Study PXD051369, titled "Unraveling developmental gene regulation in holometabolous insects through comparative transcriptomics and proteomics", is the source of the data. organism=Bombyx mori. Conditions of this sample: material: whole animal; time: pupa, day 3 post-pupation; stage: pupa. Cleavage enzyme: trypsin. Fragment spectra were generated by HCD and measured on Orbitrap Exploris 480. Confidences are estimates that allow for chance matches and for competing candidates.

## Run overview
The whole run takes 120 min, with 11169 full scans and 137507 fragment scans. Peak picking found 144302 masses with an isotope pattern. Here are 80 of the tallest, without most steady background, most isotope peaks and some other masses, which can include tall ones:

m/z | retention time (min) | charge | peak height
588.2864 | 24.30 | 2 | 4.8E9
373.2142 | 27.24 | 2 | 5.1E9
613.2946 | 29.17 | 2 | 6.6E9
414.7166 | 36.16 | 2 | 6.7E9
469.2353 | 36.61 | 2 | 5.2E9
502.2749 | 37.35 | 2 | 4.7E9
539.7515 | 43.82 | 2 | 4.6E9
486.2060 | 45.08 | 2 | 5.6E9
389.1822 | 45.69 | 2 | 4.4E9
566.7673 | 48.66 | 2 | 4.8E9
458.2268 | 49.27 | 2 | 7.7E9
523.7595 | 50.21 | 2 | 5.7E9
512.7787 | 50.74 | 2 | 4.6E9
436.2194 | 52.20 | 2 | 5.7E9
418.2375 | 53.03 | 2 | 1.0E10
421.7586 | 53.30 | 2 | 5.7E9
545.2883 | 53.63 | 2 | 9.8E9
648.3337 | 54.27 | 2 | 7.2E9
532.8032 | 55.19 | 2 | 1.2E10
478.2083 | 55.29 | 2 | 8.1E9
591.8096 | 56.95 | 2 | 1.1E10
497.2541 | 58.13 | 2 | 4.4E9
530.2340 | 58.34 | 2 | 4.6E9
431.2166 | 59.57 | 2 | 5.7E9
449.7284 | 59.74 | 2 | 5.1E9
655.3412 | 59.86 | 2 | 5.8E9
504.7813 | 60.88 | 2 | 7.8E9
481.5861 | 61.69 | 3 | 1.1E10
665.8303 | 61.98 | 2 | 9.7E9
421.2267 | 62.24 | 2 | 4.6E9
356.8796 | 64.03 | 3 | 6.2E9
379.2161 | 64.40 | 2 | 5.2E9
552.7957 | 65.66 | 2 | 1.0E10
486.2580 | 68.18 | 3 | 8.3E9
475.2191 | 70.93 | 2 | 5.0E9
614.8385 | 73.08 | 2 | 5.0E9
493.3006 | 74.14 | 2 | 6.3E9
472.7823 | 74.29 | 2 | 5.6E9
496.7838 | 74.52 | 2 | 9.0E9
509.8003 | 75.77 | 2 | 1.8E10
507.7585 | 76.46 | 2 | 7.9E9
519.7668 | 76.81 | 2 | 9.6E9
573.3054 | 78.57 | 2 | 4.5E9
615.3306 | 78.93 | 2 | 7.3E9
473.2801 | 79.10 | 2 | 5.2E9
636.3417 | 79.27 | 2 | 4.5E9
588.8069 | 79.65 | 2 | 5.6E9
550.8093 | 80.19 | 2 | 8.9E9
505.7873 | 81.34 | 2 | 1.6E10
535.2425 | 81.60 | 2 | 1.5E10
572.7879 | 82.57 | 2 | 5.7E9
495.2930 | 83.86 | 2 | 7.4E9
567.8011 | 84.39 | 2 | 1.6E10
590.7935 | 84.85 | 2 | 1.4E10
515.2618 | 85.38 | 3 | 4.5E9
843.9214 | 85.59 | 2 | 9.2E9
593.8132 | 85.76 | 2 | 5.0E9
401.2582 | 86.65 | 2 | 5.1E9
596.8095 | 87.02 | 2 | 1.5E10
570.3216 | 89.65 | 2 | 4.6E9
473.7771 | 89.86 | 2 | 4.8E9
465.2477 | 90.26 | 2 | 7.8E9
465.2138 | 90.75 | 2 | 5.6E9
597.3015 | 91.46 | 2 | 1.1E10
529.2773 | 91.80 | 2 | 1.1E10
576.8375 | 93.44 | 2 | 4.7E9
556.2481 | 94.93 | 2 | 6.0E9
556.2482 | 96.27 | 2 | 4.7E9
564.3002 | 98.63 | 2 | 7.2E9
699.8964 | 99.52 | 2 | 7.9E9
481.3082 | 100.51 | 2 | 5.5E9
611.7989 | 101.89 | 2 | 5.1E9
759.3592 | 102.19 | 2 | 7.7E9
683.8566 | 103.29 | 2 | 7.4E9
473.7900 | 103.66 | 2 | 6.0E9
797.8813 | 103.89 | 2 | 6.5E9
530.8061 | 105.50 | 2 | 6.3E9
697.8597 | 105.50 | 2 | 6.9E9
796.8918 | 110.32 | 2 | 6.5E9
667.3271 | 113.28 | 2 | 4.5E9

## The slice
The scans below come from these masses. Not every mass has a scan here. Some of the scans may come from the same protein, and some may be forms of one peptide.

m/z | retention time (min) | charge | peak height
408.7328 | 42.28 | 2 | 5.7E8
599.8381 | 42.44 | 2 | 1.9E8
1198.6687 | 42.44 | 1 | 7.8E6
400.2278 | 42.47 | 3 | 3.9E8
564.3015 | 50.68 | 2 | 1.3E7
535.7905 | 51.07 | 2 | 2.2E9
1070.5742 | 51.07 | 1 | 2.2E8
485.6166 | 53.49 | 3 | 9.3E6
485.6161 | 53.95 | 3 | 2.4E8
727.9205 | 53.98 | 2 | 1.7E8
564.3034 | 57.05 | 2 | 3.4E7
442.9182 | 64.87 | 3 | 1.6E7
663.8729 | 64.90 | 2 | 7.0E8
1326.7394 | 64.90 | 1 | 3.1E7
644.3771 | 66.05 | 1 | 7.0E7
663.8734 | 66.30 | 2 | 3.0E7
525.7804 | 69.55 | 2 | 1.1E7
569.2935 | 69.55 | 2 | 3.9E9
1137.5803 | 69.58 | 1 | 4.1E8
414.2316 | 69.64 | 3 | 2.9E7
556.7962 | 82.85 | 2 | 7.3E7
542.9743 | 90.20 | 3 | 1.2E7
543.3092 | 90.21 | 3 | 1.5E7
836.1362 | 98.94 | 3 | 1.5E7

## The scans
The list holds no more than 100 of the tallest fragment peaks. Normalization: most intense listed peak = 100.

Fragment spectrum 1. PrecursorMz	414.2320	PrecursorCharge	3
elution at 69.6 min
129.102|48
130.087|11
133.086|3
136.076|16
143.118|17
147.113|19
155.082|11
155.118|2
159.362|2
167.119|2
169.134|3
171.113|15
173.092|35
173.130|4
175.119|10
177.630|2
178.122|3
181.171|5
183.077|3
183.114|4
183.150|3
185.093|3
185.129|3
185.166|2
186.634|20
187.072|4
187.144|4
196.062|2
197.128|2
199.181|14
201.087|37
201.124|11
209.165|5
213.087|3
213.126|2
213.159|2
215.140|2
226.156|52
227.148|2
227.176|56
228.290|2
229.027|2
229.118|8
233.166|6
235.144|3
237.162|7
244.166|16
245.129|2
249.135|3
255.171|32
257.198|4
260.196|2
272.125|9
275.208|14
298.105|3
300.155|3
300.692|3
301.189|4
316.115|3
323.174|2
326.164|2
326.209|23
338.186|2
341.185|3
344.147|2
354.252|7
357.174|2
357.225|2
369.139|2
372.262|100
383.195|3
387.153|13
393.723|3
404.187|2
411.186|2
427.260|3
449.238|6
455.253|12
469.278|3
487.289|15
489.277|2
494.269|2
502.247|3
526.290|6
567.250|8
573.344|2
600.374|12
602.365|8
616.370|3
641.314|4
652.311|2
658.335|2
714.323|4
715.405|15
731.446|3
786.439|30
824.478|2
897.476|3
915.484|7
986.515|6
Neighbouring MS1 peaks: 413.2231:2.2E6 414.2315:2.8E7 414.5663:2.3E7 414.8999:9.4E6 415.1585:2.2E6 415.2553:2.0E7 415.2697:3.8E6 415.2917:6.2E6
Labelled peaks: y3 at 372.26; a2 at 227.18; internal PK at 226.16; y1-H2O at 129.10; internal AE at 201.09; internal AE-CO at 173.09; b2 at 255.17; y7 at 786.44; b3 at 326.21; y3++ at 186.63; y1 at 147.11; internal VA-CO at 143.12; y4 at 487.29; y6 at 715.41; internal VA at 171.11; y2 at 275.21; internal AEAD at 387.15; b4 at 455.25; y5 at 600.37; internal DI-CO at 201.12; y1-NH3 at 130.09; internal AEA at 272.13; internal DI at 229.12; b2-H2O at 237.16; y8 at 915.48; y3-H2O at 354.25; y8-H2O++ at 449.24; y9 at 986.52; b5 at 526.29; b6 at 641.31; internal AD at 187.07; y2-H2O at 257.20; y3-NH3++ at 178.12; internal DP-CO at 185.09; y4-H2O at 469.28; internal DP at 213.09; y4-H2O++ at 235.14; internal VAE at 300.16; internal AE-H2O at 183.08; internal EAD at 316.12; y5++ at 300.69; internal DPK at 341.19; internal EAD-H2O at 298.11; y8-H2O at 897.48; y7++ at 393.72; internal DID at 344.15
Leading candidate: (ac)-IVAEADIDPKK (0.90)

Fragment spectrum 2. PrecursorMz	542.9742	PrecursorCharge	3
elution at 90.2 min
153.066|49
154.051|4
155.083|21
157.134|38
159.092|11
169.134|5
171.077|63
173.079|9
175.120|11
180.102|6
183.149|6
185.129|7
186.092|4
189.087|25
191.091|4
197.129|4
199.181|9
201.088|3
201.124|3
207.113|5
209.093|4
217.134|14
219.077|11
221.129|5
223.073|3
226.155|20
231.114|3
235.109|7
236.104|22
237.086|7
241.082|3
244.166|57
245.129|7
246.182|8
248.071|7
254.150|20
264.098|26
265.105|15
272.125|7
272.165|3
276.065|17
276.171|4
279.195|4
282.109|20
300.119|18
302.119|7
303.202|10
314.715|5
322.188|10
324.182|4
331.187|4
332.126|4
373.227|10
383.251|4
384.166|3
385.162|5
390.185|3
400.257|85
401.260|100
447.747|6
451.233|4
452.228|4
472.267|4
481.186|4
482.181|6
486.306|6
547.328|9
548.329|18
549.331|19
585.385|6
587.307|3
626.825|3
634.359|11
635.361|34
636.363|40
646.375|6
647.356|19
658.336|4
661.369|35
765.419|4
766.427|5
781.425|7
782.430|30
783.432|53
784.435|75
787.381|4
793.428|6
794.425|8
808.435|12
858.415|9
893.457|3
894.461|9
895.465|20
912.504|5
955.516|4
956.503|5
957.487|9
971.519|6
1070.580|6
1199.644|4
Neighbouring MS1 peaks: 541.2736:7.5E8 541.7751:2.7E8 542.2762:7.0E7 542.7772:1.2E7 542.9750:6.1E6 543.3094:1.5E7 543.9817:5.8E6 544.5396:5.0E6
Labelled peaks: y2 at 244.17; a2 at 157.13; y2-H2O at 226.16; y9 at 957.49; y8 at 858.42; b2 at 185.13; y3++ at 180.10; y10 at 1070.58; y6 at 658.34; y7 at 787.38; y5 at 587.31
Leading candidate: AIPFKIVAEADIDPK (0.70)

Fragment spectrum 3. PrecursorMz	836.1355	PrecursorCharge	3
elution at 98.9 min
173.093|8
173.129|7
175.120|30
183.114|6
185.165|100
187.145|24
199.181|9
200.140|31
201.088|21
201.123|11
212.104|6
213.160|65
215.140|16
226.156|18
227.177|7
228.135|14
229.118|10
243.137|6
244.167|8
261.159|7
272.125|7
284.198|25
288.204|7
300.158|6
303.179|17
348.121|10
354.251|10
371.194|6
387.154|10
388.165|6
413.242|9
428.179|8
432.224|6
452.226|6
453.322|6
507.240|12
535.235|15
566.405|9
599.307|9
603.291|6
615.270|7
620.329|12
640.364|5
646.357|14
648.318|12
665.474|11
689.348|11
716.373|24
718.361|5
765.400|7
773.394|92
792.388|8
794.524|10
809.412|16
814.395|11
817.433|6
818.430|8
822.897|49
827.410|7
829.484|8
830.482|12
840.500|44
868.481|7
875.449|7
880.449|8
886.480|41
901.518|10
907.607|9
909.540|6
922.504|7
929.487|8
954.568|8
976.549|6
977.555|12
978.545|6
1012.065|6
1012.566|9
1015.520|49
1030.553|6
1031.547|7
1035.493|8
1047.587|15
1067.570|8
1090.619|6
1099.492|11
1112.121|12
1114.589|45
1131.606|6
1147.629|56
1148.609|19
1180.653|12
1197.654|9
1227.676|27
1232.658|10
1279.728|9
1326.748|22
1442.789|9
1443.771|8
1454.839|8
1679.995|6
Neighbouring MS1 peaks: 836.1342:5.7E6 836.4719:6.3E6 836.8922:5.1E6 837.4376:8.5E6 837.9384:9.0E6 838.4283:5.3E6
Labelled peaks: a2 at 185.17; y7 at 773.39; b2 at 213.16; y21++ at 1147.63; y9 at 1015.52; y10 at 1114.59; y15++ at 840.50; y8 at 886.48; internal QV-CO at 200.14; y1 at 175.12; y11 at 1227.68; b3 at 284.20; y6 at 716.37; y12 at 1326.75; internal AE at 201.09; internal PK at 226.16; y2 at 303.18; internal EI-CO at 215.14; b8-H2O at 809.41; y19++ at 1047.59; internal QV at 228.14; y20++ at 1112.12; b11 at 1180.65; internal DI-CO at 201.12; internal PKKVIV at 665.47; internal AEAD at 387.15; internal DI at 229.12; internal PKK at 354.25; b12 at 1279.73; b6 at 599.31; internal PKKVI at 566.41; y18++ isotope at 1012.57; b4 at 413.24; internal AE-CO at 173.09; y17++ at 954.57; y13 at 1454.84; internal AEA at 272.13; b8 at 827.41; internal VAE at 300.16; y18++ at 1012.07; internal VAEA at 371.19; y15 at 1680.00; internal PKKV at 453.32; internal EI at 243.14; y3 at 432.22; b12++ at 640.36
Leading candidate: IVAEADIDPKKVIVEIGGQVEQR (0.99)

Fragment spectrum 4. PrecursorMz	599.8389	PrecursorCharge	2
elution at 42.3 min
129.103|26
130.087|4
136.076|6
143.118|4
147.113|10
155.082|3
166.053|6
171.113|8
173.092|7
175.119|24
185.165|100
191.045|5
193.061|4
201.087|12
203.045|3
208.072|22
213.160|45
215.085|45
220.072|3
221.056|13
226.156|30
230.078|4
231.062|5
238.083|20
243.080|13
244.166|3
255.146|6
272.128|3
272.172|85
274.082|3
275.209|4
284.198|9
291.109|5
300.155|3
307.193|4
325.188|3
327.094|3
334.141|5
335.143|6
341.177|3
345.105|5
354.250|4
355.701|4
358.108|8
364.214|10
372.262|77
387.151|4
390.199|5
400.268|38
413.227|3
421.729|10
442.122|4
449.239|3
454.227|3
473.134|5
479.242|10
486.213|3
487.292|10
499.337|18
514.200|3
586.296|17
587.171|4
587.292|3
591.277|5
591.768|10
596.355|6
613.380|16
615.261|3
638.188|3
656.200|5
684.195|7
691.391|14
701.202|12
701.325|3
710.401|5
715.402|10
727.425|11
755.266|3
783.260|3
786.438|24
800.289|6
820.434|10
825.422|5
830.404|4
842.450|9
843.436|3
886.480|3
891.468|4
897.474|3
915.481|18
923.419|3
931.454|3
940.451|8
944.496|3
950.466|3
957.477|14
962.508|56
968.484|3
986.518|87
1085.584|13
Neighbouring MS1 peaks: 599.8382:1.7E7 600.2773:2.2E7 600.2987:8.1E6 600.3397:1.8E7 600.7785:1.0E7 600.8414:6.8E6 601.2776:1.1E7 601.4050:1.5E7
Against scan 1, this peptide measures about 42.01 Da lighter. Shared peaks include that scan's y1, y2, y3, y4, y6, y7, y8 and y9. Moved by the same mass: that scan's b2 to 213.16, b3 to 284.20.
Labelled peaks: a2 at 185.17; y9 at 986.52; y3 at 372.26; b2 at 213.16; y1-H2O at 129.10; y7 at 786.44; y8 at 915.48; y10 at 1085.58; y1 at 147.11; y4 at 487.29; y6 at 715.40; b3 at 284.20; y3-H2O at 354.25; y2 at 275.21; y1-NH3 at 130.09; internal AEAD at 387.15; internal VAE at 300.16; y8-H2O++ at 449.24; y8-H2O at 897.47
Leading candidate: IVAEADIDPKK (0.99)

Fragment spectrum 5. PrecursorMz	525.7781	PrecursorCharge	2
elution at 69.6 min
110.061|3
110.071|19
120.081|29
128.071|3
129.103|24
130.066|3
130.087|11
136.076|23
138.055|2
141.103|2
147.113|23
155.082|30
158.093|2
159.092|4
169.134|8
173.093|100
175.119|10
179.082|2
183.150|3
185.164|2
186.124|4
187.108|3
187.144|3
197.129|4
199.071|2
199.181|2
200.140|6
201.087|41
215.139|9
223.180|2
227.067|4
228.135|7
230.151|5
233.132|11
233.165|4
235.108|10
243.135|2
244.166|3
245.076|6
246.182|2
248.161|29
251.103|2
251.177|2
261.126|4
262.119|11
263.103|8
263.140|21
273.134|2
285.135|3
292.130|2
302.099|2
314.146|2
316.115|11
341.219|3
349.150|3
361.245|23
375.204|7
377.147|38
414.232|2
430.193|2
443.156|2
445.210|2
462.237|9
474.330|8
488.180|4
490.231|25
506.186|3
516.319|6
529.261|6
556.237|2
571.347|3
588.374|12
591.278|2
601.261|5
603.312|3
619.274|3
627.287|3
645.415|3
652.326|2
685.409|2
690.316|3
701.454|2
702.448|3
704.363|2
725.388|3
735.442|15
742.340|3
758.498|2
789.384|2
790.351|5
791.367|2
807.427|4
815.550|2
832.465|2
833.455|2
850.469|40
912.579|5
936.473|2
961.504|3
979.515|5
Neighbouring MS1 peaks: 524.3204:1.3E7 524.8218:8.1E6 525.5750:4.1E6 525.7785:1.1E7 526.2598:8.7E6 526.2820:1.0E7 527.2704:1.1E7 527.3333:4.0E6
Labelled peaks: a2 at 173.09; b2 at 201.09; y7 at 850.47; internal DFN at 377.15; y2 at 248.16; immonium F at 120.08; internal DFNI at 490.23; y1-H2O at 129.10; y3 at 361.25; y1 at 147.11; y6 at 735.44; y5 at 588.37; y1-NH3 at 130.09; internal FN at 262.12; b3 at 316.12; internal DF-CO at 235.11; internal IT at 215.14; internal DF at 263.10; y4 at 474.33; internal NI at 228.14; internal FNI at 375.20; internal ED at 245.08; internal NI-CO at 200.14; y2-H2O at 230.15; y8 at 979.52; internal ED-H2O at 227.07; internal IT-H2O at 197.13; y8-H2O at 961.50; internal IT-CO at 187.14; y5-NH3 at 571.35; b6 at 690.32; internal EDFN at 506.19; internal NII at 341.22; y7-H2O at 832.47
Leading candidate: AEDFNIITK (0.99)

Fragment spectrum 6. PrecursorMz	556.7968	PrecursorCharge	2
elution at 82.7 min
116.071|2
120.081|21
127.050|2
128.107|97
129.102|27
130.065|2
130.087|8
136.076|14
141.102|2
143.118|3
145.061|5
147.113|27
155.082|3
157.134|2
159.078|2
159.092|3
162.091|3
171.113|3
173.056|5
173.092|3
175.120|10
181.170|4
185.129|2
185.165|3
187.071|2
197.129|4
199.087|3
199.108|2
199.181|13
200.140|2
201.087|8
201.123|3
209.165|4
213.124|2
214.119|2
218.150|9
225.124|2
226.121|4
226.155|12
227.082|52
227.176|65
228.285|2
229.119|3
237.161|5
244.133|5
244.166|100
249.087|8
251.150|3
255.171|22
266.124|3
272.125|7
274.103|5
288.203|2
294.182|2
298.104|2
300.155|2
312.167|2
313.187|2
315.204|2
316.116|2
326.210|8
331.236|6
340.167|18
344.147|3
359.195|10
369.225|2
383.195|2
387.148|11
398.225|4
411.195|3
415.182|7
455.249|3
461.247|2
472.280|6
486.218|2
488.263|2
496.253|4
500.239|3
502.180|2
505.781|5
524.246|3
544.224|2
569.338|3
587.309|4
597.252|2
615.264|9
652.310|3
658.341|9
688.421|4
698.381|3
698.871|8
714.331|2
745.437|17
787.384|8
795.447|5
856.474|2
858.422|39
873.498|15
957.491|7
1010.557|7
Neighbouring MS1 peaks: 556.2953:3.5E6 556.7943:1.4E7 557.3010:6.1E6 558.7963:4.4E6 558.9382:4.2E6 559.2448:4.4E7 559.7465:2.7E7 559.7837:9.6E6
Compared with scan 1, the neutral mass is about 128.10 Da lighter. Recurring here: that scan's b2, b3, b4 and y1. Moved by the same mass: that scan's y3 to 244.17 (y2 here), y4 to 359.20 (y3 here), y5 to 472.28 (y4 here), y6 to 587.31 (y5 here), y7 to 658.34 (y6 here).
Labelled peaks: y2 at 244.17; a1 at 128.11; a2 at 227.18; y8 at 858.42; y1-H2O at 129.10; y1 at 147.11; b2 at 255.17; y2-H2O at 226.16; y3 at 359.20; y6 at 658.34; y1-NH3 at 130.09; internal AE at 201.09; y7 at 787.38; b3 at 326.21; y9 at 957.49; internal ADID at 415.18; internal AEA at 272.13; y4 at 472.28; b2-H2O at 237.16; y5 at 587.31; internal DID at 344.15; internal DI-CO at 201.12; internal VA at 171.11; internal DI at 229.12; b4 at 455.25; internal VA-CO at 143.12; internal AE-CO at 173.09; internal EAD at 316.12; internal VAE at 300.16; internal AD at 187.07; internal EAD-H2O at 298.10; internal AD-CO at 159.08
Leading candidate: (ac)-IVAEADIDPK (0.85)

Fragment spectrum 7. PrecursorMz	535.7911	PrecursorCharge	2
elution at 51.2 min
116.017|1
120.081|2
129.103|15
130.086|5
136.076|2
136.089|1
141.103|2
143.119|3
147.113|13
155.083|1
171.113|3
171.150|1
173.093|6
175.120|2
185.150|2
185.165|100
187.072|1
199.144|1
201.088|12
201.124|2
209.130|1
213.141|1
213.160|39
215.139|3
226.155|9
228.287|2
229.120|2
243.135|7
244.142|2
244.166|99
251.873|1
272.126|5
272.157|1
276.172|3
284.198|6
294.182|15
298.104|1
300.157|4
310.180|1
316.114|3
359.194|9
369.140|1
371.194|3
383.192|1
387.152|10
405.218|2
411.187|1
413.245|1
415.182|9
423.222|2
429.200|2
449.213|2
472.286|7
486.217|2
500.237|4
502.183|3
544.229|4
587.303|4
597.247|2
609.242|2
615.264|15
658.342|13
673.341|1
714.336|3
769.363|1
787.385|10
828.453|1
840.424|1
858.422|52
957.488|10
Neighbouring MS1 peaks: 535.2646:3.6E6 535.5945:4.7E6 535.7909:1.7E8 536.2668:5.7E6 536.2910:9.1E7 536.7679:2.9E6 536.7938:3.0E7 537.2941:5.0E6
Compared with scan 6, this peptide measures about 42.01 Da lighter. The peaks in common include scan 6's y1, y2, y3, y5, y6, y7, y8 and y9. Shifted by that mass: scan 6's b2 to 213.16, b3 to 284.20, b4 to 413.25.
Labelled peaks: a2 at 185.17; y2 at 244.17; y8 at 858.42; b2 at 213.16; y1-H2O at 129.10; y6 at 658.34; y1 at 147.11; internal AE at 201.09; internal AEAD at 387.15; y7 at 787.39; y9 at 957.49; y3 at 359.19; y2-H2O at 226.16; internal ADID at 415.18; b3 at 284.20; internal AE-CO at 173.09; internal AEA at 272.13; y1-NH3 at 130.09; y5 at 587.30; internal VAE at 300.16; internal VA at 171.11; internal VAEA at 371.19; internal EAD at 316.11; internal VA-CO at 143.12; internal DI at 229.12; internal EADI at 429.20; internal DI-CO at 201.12; internal AD at 187.07; b4 at 413.25; internal EAD-H2O at 298.10
Leading candidate: IVAEADIDPK (0.99)

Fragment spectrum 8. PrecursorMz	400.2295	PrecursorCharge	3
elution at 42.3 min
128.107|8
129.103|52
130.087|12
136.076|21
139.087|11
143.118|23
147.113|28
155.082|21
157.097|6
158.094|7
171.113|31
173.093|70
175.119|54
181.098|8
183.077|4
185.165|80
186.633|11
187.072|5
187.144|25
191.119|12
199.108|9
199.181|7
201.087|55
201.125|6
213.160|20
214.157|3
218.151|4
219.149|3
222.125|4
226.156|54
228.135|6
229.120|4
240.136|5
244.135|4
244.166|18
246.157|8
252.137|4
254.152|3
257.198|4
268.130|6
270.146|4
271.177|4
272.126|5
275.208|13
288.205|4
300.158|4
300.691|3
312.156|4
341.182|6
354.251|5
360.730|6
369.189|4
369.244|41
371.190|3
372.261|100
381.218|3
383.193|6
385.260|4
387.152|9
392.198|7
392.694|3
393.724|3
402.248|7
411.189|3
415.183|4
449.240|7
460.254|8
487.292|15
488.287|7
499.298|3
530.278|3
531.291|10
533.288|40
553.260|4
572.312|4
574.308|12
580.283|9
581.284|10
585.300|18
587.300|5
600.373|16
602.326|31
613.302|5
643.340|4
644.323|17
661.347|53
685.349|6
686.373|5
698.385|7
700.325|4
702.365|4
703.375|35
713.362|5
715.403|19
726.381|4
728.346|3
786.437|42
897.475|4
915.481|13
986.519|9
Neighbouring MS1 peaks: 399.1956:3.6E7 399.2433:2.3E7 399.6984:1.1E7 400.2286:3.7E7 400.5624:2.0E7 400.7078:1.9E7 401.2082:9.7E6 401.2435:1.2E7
Same neutral mass as scan 4, at another charge and at about the same time. Shared peaks include scan 4's y1, y2, y3, y4, y6, y7, y8 and y9.
Labelled peaks: y3 at 372.26; a2 at 185.17; y1-H2O at 129.10; y7 at 786.44; y1 at 147.11; b2 at 213.16; y6 at 715.40; y5 at 600.37; y4 at 487.29; y8 at 915.48; y2 at 275.21; y1-NH3 at 130.09; y3++ at 186.63; y9 at 986.52; internal AEAD at 387.15; y8-H2O++ at 449.24; internal DPK at 341.18; y3-H2O at 354.25; internal AEA at 272.13; y2-H2O at 257.20; internal VAE at 300.16; internal ADID at 415.18; y8-H2O at 897.48; y7++ at 393.72; y5++ at 300.69
Leading candidate: IVAEADIDPKK (0.99)

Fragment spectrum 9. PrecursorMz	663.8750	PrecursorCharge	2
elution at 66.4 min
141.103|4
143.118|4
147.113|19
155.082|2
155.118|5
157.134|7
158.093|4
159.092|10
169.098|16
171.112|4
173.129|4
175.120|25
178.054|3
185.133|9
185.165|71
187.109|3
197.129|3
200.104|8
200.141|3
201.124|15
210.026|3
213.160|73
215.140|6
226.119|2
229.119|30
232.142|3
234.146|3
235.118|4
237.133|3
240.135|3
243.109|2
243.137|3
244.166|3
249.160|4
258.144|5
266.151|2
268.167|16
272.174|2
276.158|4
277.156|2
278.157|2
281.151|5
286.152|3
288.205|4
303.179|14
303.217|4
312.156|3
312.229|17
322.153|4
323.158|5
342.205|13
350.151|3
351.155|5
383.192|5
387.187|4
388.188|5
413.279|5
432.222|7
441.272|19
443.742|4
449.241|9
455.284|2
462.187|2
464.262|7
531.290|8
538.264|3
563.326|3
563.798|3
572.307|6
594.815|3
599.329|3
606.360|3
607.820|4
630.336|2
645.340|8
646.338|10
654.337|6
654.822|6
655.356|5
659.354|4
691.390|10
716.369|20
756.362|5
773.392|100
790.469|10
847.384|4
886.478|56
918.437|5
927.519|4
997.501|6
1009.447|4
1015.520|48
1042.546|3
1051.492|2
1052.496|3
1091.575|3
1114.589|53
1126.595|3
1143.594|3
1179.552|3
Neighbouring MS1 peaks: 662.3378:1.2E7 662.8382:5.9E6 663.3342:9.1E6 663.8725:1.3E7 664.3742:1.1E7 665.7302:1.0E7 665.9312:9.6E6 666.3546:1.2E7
Relative to scan 3, this peptide measures about 1179.65 Da lighter. Shared peaks include that scan's y1, y2, y3, y6, y7, y8, y9 and y10.
Labelled peaks: y7 at 773.39; b2 at 213.16; a2 at 185.17; y8 at 886.48; y10 at 1114.59; y9 at 1015.52; internal VE at 229.12; y1 at 175.12; y6 at 716.37; b4 at 441.27; b3 at 312.23; internal VE-CO at 201.12; y2 at 303.18; internal IVE at 342.21; y4 at 531.29; y3 at 432.22; y9-H2O at 997.50; internal EI-CO at 215.14; a4 at 413.28; y7-NH3 at 756.36; parent-NH3++ at 655.36; internal IG-CO at 143.12; y8++ at 443.74; y5 at 659.35; y1-NH3 at 158.09; internal IG at 171.11; y2-NH3 at 286.15; internal EI at 243.14; internal GGQ at 243.11
Leading candidate: VIVEIGGQVEQR (0.99)

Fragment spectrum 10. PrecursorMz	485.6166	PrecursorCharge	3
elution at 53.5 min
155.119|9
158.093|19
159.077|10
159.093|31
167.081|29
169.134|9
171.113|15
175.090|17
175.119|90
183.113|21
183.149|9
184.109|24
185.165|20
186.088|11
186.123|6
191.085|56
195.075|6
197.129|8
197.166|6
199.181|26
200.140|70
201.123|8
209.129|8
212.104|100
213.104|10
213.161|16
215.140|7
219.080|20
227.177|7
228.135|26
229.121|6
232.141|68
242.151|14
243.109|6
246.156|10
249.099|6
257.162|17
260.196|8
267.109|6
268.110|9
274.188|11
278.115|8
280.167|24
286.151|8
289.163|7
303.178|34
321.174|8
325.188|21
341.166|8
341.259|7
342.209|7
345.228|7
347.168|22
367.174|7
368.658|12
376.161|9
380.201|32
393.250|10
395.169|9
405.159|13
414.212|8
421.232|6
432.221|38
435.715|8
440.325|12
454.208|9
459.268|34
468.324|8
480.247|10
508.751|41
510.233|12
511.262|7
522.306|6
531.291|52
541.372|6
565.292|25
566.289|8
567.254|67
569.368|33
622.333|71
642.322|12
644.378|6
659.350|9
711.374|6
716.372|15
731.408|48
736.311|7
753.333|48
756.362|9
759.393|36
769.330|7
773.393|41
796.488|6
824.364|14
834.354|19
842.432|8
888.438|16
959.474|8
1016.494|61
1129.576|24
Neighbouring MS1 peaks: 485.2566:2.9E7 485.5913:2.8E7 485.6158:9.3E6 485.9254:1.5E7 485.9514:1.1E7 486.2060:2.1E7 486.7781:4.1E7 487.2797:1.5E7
Relative to scan 9, the neutral mass is about 128.09 Da heavier. The peaks in common include that scan's y1, y2, y3, y4, y5, y6 and y7. Shifted by that mass: that scan's b2 to 341.26 (b3 here), b3 to 440.33 (b4 here), b4 to 569.37 (b5 here).
Labelled peaks: y1 at 175.12; y4 at 531.29; y7 at 773.39; y3 at 432.22; y2 at 303.18; b5 at 569.37; internal IGG at 228.14; y1-NH3 at 158.09; y6 at 716.37; y5-NH3 at 642.32; b4 at 440.33; y5 at 659.35; y7-NH3 at 756.36; y5-H2O++ at 321.17; y2-NH3 at 286.15; y3-H2O at 414.21; b3 at 341.26; internal GGQ at 243.11; a5 at 541.37
Leading candidate: KVIVEIGGQVEQR (0.99)

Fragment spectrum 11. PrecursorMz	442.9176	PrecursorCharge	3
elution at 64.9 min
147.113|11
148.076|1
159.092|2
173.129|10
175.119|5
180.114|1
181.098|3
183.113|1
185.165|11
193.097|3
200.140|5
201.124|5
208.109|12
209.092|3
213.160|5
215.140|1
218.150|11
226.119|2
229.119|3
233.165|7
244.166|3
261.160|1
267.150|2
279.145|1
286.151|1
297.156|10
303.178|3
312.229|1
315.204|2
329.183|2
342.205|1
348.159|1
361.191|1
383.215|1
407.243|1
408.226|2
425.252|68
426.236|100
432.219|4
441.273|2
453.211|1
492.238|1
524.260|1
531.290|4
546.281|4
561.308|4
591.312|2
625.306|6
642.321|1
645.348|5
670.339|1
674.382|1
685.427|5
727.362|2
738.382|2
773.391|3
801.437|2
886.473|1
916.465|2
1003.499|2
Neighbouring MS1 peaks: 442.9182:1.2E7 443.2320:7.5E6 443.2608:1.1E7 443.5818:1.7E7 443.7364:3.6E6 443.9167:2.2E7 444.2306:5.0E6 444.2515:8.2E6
The same neutral mass as scan 9, in a different charge state. Recurring here: that scan's b3, b4, y1, y2, y3, y4, y7 and y8.
Labelled peaks: a2 at 185.17; b2 at 213.16; y1 at 175.12; y3 at 432.22; y4 at 531.29; y2 at 303.18; y7 at 773.39; b4 at 441.27; y8 at 886.47; b3 at 312.23; y5-NH3 at 642.32; y2-NH3 at 286.15
Leading candidate: VIVEIGGQVEQR (0.90)

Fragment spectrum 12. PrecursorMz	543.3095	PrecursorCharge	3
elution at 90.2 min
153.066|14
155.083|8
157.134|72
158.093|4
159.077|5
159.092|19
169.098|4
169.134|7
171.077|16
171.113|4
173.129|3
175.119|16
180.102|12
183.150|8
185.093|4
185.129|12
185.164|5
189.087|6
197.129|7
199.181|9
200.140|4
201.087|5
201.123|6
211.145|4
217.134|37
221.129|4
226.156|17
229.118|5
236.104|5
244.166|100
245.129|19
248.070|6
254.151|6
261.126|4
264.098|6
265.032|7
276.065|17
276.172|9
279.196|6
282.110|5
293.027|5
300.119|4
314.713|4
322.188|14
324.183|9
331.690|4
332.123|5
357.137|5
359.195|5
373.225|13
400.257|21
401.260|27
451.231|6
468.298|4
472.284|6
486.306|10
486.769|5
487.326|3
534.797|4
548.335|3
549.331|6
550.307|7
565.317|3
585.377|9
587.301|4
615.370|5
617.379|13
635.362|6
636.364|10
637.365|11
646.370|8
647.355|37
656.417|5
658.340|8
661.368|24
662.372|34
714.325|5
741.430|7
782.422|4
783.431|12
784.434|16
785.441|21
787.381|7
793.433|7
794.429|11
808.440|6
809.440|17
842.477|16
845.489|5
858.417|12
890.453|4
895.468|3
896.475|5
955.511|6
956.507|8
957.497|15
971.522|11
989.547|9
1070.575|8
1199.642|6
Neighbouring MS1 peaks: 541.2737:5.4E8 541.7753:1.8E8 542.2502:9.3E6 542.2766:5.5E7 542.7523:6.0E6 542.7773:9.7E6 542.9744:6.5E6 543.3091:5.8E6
Labelled peaks: y2 at 244.17; a2 at 157.13; y2-H2O at 226.16; y9 at 957.50; internal PFK at 373.23; b2 at 185.13; y3++ at 180.10; y8 at 858.42; internal IPFK at 486.31; internal PFKIV at 585.38; y10 at 1070.58; y6 at 658.34; y7 at 787.38; y4 at 472.28; y3 at 359.20; internal PFKIVA at 656.42; y5 at 587.30
Leading candidate: AIPFKIVAEADIDPK selected as M+1 (0.99)

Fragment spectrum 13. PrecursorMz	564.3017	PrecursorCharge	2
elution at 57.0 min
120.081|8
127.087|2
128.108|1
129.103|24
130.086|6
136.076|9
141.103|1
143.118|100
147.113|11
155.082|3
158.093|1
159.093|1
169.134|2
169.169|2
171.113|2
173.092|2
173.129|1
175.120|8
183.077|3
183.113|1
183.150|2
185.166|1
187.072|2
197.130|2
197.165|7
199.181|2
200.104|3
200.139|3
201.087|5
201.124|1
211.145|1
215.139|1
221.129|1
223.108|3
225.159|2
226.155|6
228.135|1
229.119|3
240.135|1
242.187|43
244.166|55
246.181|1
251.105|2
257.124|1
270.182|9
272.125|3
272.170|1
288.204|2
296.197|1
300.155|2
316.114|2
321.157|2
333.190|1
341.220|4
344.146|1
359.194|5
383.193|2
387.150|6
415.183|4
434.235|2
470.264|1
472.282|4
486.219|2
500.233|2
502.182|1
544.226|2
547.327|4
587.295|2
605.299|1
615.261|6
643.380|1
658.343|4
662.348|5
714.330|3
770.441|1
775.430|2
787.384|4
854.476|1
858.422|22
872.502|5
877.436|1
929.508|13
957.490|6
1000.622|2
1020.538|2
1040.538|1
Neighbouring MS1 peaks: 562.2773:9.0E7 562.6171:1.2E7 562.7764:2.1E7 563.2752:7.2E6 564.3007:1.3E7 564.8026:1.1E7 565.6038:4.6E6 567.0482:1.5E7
Compared with scan 7, this peptide measures about 57.02 Da heavier. Shared peaks include scan 7's y1, y2, y3, y6, y7, y8 and y9. Moved by the same mass: that scan's b2 to 270.18, b3 to 341.22, b4 to 470.26.
Labelled peaks: a1 at 143.12; y2 at 244.17; a2 at 242.19; y1-H2O at 129.10; y8 at 858.42; y1 at 147.11; b2 at 270.18; y2-H2O at 226.16; y9 at 957.49; y1-NH3 at 130.09; internal AEAD at 387.15; y3 at 359.19; internal AE at 201.09; b3 at 341.22; y4 at 472.28; internal ADID at 415.18; y6 at 658.34; y7 at 787.38; internal DI at 229.12; internal AE-H2O at 183.08; internal AEA at 272.13; internal EAD at 316.11; internal AE-CO at 173.09; internal VAE at 300.16; internal AD at 187.07; b1 at 171.11; internal DI-CO at 201.12; internal DID at 344.15; b4 at 470.26
Leading candidate: (cam)-IVAEADIDPK (0.90)

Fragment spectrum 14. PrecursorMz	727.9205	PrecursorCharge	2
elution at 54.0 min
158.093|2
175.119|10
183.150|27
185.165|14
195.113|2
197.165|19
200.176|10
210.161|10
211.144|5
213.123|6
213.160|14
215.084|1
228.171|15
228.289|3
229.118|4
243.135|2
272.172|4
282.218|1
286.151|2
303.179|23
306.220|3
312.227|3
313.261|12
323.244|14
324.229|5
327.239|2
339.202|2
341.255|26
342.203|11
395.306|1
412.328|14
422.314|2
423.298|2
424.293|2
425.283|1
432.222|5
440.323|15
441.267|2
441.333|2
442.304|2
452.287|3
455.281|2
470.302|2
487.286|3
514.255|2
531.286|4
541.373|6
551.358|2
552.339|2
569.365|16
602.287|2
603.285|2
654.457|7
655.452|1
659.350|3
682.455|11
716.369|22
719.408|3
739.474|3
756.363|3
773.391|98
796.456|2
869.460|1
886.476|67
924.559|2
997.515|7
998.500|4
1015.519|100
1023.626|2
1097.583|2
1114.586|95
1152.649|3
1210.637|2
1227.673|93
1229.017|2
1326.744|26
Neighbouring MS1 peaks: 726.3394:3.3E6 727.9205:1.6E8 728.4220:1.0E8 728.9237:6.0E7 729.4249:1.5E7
The same neutral mass as scan 10, at another charge and at about the same time. Recurring here: scan 10's b5, y1, y2, y3, y4, y5, y6 and y7.
Labelled peaks: y9 at 1015.52; y7 at 773.39; y10 at 1114.59; y11 at 1227.67; y8 at 886.48; b3 at 341.26; y12 at 1326.74; y2 at 303.18; y6 at 716.37; b5 at 569.37; b4 at 440.32; b2 at 228.17; b3-H2O at 323.24; internal VI at 213.16; internal VI-CO at 185.17; a4 at 412.33; a3 at 313.26; b6 at 682.46; internal IVE at 342.20; b2-H2O at 210.16; a2 at 200.18; y1 at 175.12; a6 at 654.46; y9-H2O at 997.52; a5 at 541.37; b3-NH3 at 324.23; y3 at 432.22; b2-NH3 at 211.14; y4 at 531.29; y9-NH3 at 998.50; internal VE at 229.12; parent-NH3++ at 719.41; y5 at 659.35; y7-NH3 at 756.36; internal VIV at 312.23; b7 at 739.47; b4-NH3 at 423.30; b9 at 924.56; b4-H2O at 422.31; b5-NH3 at 552.34; y11-NH3 at 1210.64; y2-NH3 at 286.15; b10 at 1023.63; b5-H2O at 551.36; y1-NH3 at 158.09; internal EI at 243.14
Leading candidate: KVIVEIGGQVEQR (0.99)

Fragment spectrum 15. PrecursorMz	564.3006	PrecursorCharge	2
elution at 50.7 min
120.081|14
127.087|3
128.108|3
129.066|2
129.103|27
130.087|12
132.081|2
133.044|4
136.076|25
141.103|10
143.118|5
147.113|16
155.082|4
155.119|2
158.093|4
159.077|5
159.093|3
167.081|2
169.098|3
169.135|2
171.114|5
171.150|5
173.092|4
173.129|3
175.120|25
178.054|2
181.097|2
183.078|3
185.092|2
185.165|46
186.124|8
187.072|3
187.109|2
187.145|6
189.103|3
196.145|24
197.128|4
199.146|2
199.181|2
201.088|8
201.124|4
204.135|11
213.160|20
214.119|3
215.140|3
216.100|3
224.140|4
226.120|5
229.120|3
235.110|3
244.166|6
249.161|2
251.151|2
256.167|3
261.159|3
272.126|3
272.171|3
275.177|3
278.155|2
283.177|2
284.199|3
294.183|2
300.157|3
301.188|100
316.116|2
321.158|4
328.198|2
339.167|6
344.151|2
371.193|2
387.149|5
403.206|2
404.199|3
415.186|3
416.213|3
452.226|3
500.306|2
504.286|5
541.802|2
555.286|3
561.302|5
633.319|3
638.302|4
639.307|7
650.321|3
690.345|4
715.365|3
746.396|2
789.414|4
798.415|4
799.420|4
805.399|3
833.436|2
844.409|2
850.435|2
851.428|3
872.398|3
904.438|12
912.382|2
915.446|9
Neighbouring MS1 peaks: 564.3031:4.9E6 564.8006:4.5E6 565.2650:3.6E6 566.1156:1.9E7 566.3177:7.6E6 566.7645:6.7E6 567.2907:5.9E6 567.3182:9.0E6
Compared with scan 7, the neutral mass is about 57.02 Da heavier. Shared peaks include that scan's b2 and b3. Shifted by that mass: that scan's y1 to 204.14, y2 to 301.19, y3 to 416.21, y6 to 715.37, y7 to 844.41.
Labelled peaks: y2 at 301.19; a2 at 185.17; b2 at 213.16; y1 at 204.14; y8 at 915.45; y1-H2O at 186.12; internal AEAD at 387.15; y6 at 715.37; internal ADID at 415.19; y3 at 416.21; internal VAE at 300.16; b3 at 284.20; internal AEA at 272.13; y1-NH3 at 187.11; y2-H2O at 283.18; y7 at 844.41; internal VAEA at 371.19; internal EAD at 316.12
Leading candidate: IVAEADIDPK(cam) (0.70)

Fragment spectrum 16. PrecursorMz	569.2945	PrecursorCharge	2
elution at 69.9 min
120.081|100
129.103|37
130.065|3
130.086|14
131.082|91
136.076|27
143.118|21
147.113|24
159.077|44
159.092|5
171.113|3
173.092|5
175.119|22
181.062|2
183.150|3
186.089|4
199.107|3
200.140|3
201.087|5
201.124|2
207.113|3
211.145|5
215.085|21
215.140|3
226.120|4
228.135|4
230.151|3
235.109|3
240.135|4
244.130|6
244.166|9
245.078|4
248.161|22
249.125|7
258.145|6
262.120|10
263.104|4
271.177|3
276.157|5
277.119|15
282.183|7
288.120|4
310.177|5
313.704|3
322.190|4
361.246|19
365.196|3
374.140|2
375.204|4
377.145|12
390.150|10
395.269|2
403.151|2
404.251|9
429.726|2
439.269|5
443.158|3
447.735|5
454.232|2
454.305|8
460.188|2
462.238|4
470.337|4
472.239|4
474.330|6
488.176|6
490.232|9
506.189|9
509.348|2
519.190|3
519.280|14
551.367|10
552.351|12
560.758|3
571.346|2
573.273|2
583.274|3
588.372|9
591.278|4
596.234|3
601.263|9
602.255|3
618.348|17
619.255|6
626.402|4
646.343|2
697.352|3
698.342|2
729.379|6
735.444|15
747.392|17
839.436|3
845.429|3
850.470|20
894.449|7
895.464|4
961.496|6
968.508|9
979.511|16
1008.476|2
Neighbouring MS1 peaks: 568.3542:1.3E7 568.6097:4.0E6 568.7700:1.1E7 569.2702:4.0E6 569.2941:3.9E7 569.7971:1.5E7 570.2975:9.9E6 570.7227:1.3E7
Relative to scan 5, the neutral mass is about 87.03 Da heavier. Shared peaks include that scan's y1, y2, y3, y4, y5, y6, y7 and y8. Moved by the same mass: that scan's b2 to 288.12 (b3 here), b3 to 403.15 (b4 here).
Labelled peaks: immonium F at 120.08; a2 at 131.08; b2 at 159.08; y1-H2O at 129.10; y1 at 147.11; y2 at 248.16; y7 at 850.47; y3 at 361.25; y8 at 979.51; y6 at 735.44; y1-NH3 at 130.09; internal DFN at 377.15; internal FN at 262.12; y5 at 588.37; internal EDFN at 506.19; internal DFNI at 490.23; y4 at 474.33; y8-H2O at 961.50; internal AE at 201.09; internal AE-CO at 173.09; internal ED at 245.08; internal NI at 228.14; internal DF at 263.10; internal FNI at 375.20; b3 at 288.12; y2-H2O at 230.15; internal NI-CO at 200.14; internal IT at 215.14; internal DF-CO at 235.11; b4 at 403.15; y5-NH3 at 571.35
Leading candidate: SAEDFNIITK (0.99)

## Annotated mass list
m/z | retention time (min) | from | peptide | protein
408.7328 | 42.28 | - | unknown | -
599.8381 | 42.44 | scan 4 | IVAEADIDPKK | Apolipophorins (A0A8R2AHC4)
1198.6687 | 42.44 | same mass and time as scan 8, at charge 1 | IVAEADIDPKK | Apolipophorins (A0A8R2AHC4)
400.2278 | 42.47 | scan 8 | IVAEADIDPKK | Apolipophorins (A0A8R2AHC4)
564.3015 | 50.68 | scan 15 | IVAEADIDPK(cam) (uncertain) | Apolipophorins (A0A8R2AHC4), if the peptide is right
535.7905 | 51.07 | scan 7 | IVAEADIDPK | Apolipophorins (A0A8R2AHC4)
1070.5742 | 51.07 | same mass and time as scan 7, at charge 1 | IVAEADIDPK | Apolipophorins (A0A8R2AHC4)
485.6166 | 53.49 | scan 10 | KVIVEIGGQVEQR | Apolipophorins (A0A8R2AHC4)
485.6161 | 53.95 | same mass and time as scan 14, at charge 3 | KVIVEIGGQVEQR | Apolipophorins (A0A8R2AHC4)
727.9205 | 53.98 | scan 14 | KVIVEIGGQVEQR | Apolipophorins (A0A8R2AHC4)
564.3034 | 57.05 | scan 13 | (cam)-IVAEADIDPK | Apolipophorins (A0A8R2AHC4)
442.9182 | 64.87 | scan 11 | VIVEIGGQVEQR | Apolipophorins (A0A8R2AHC4)
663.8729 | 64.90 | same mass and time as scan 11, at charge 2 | VIVEIGGQVEQR | Apolipophorins (A0A8R2AHC4)
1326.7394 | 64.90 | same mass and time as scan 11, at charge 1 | VIVEIGGQVEQR | Apolipophorins (A0A8R2AHC4)
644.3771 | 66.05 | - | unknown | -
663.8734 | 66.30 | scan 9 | VIVEIGGQVEQR | Apolipophorins (A0A8R2AHC4)
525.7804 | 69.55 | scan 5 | AEDFNIITK | Apolipophorins (A0A8R2AHC4)
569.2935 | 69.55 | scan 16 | SAEDFNIITK | Apolipophorins (A0A8R2AHC4)
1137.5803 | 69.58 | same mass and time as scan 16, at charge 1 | SAEDFNIITK | Apolipophorins (A0A8R2AHC4)
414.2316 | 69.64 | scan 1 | (ac)-IVAEADIDPKK | Apolipophorins (A0A8R2AHC4)
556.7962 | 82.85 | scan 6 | (ac)-IVAEADIDPK | Apolipophorins (A0A8R2AHC4)
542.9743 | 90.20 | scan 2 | AIPFKIVAEADIDPK (uncertain) | Apolipophorins (A0A8R2AHC4), if the peptide is right
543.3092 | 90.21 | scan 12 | AIPFKIVAEADIDPK selected as M+1 | Apolipophorins (A0A8R2AHC4)
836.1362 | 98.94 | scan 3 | IVAEADIDPKKVIVEIGGQVEQR | Apolipophorins (A0A8R2AHC4)

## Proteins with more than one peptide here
- Scans 1, 3, 4, 5, 6, 7, 8, 9, 10, 11, 12, 13, 14 and 16: 8 peptides of Apolipophorins (A0A8R2AHC4). These scans cover residues 1243-1252 and 1259-1286 of its 3317 residues. Scans 2 and 15 may belong here too.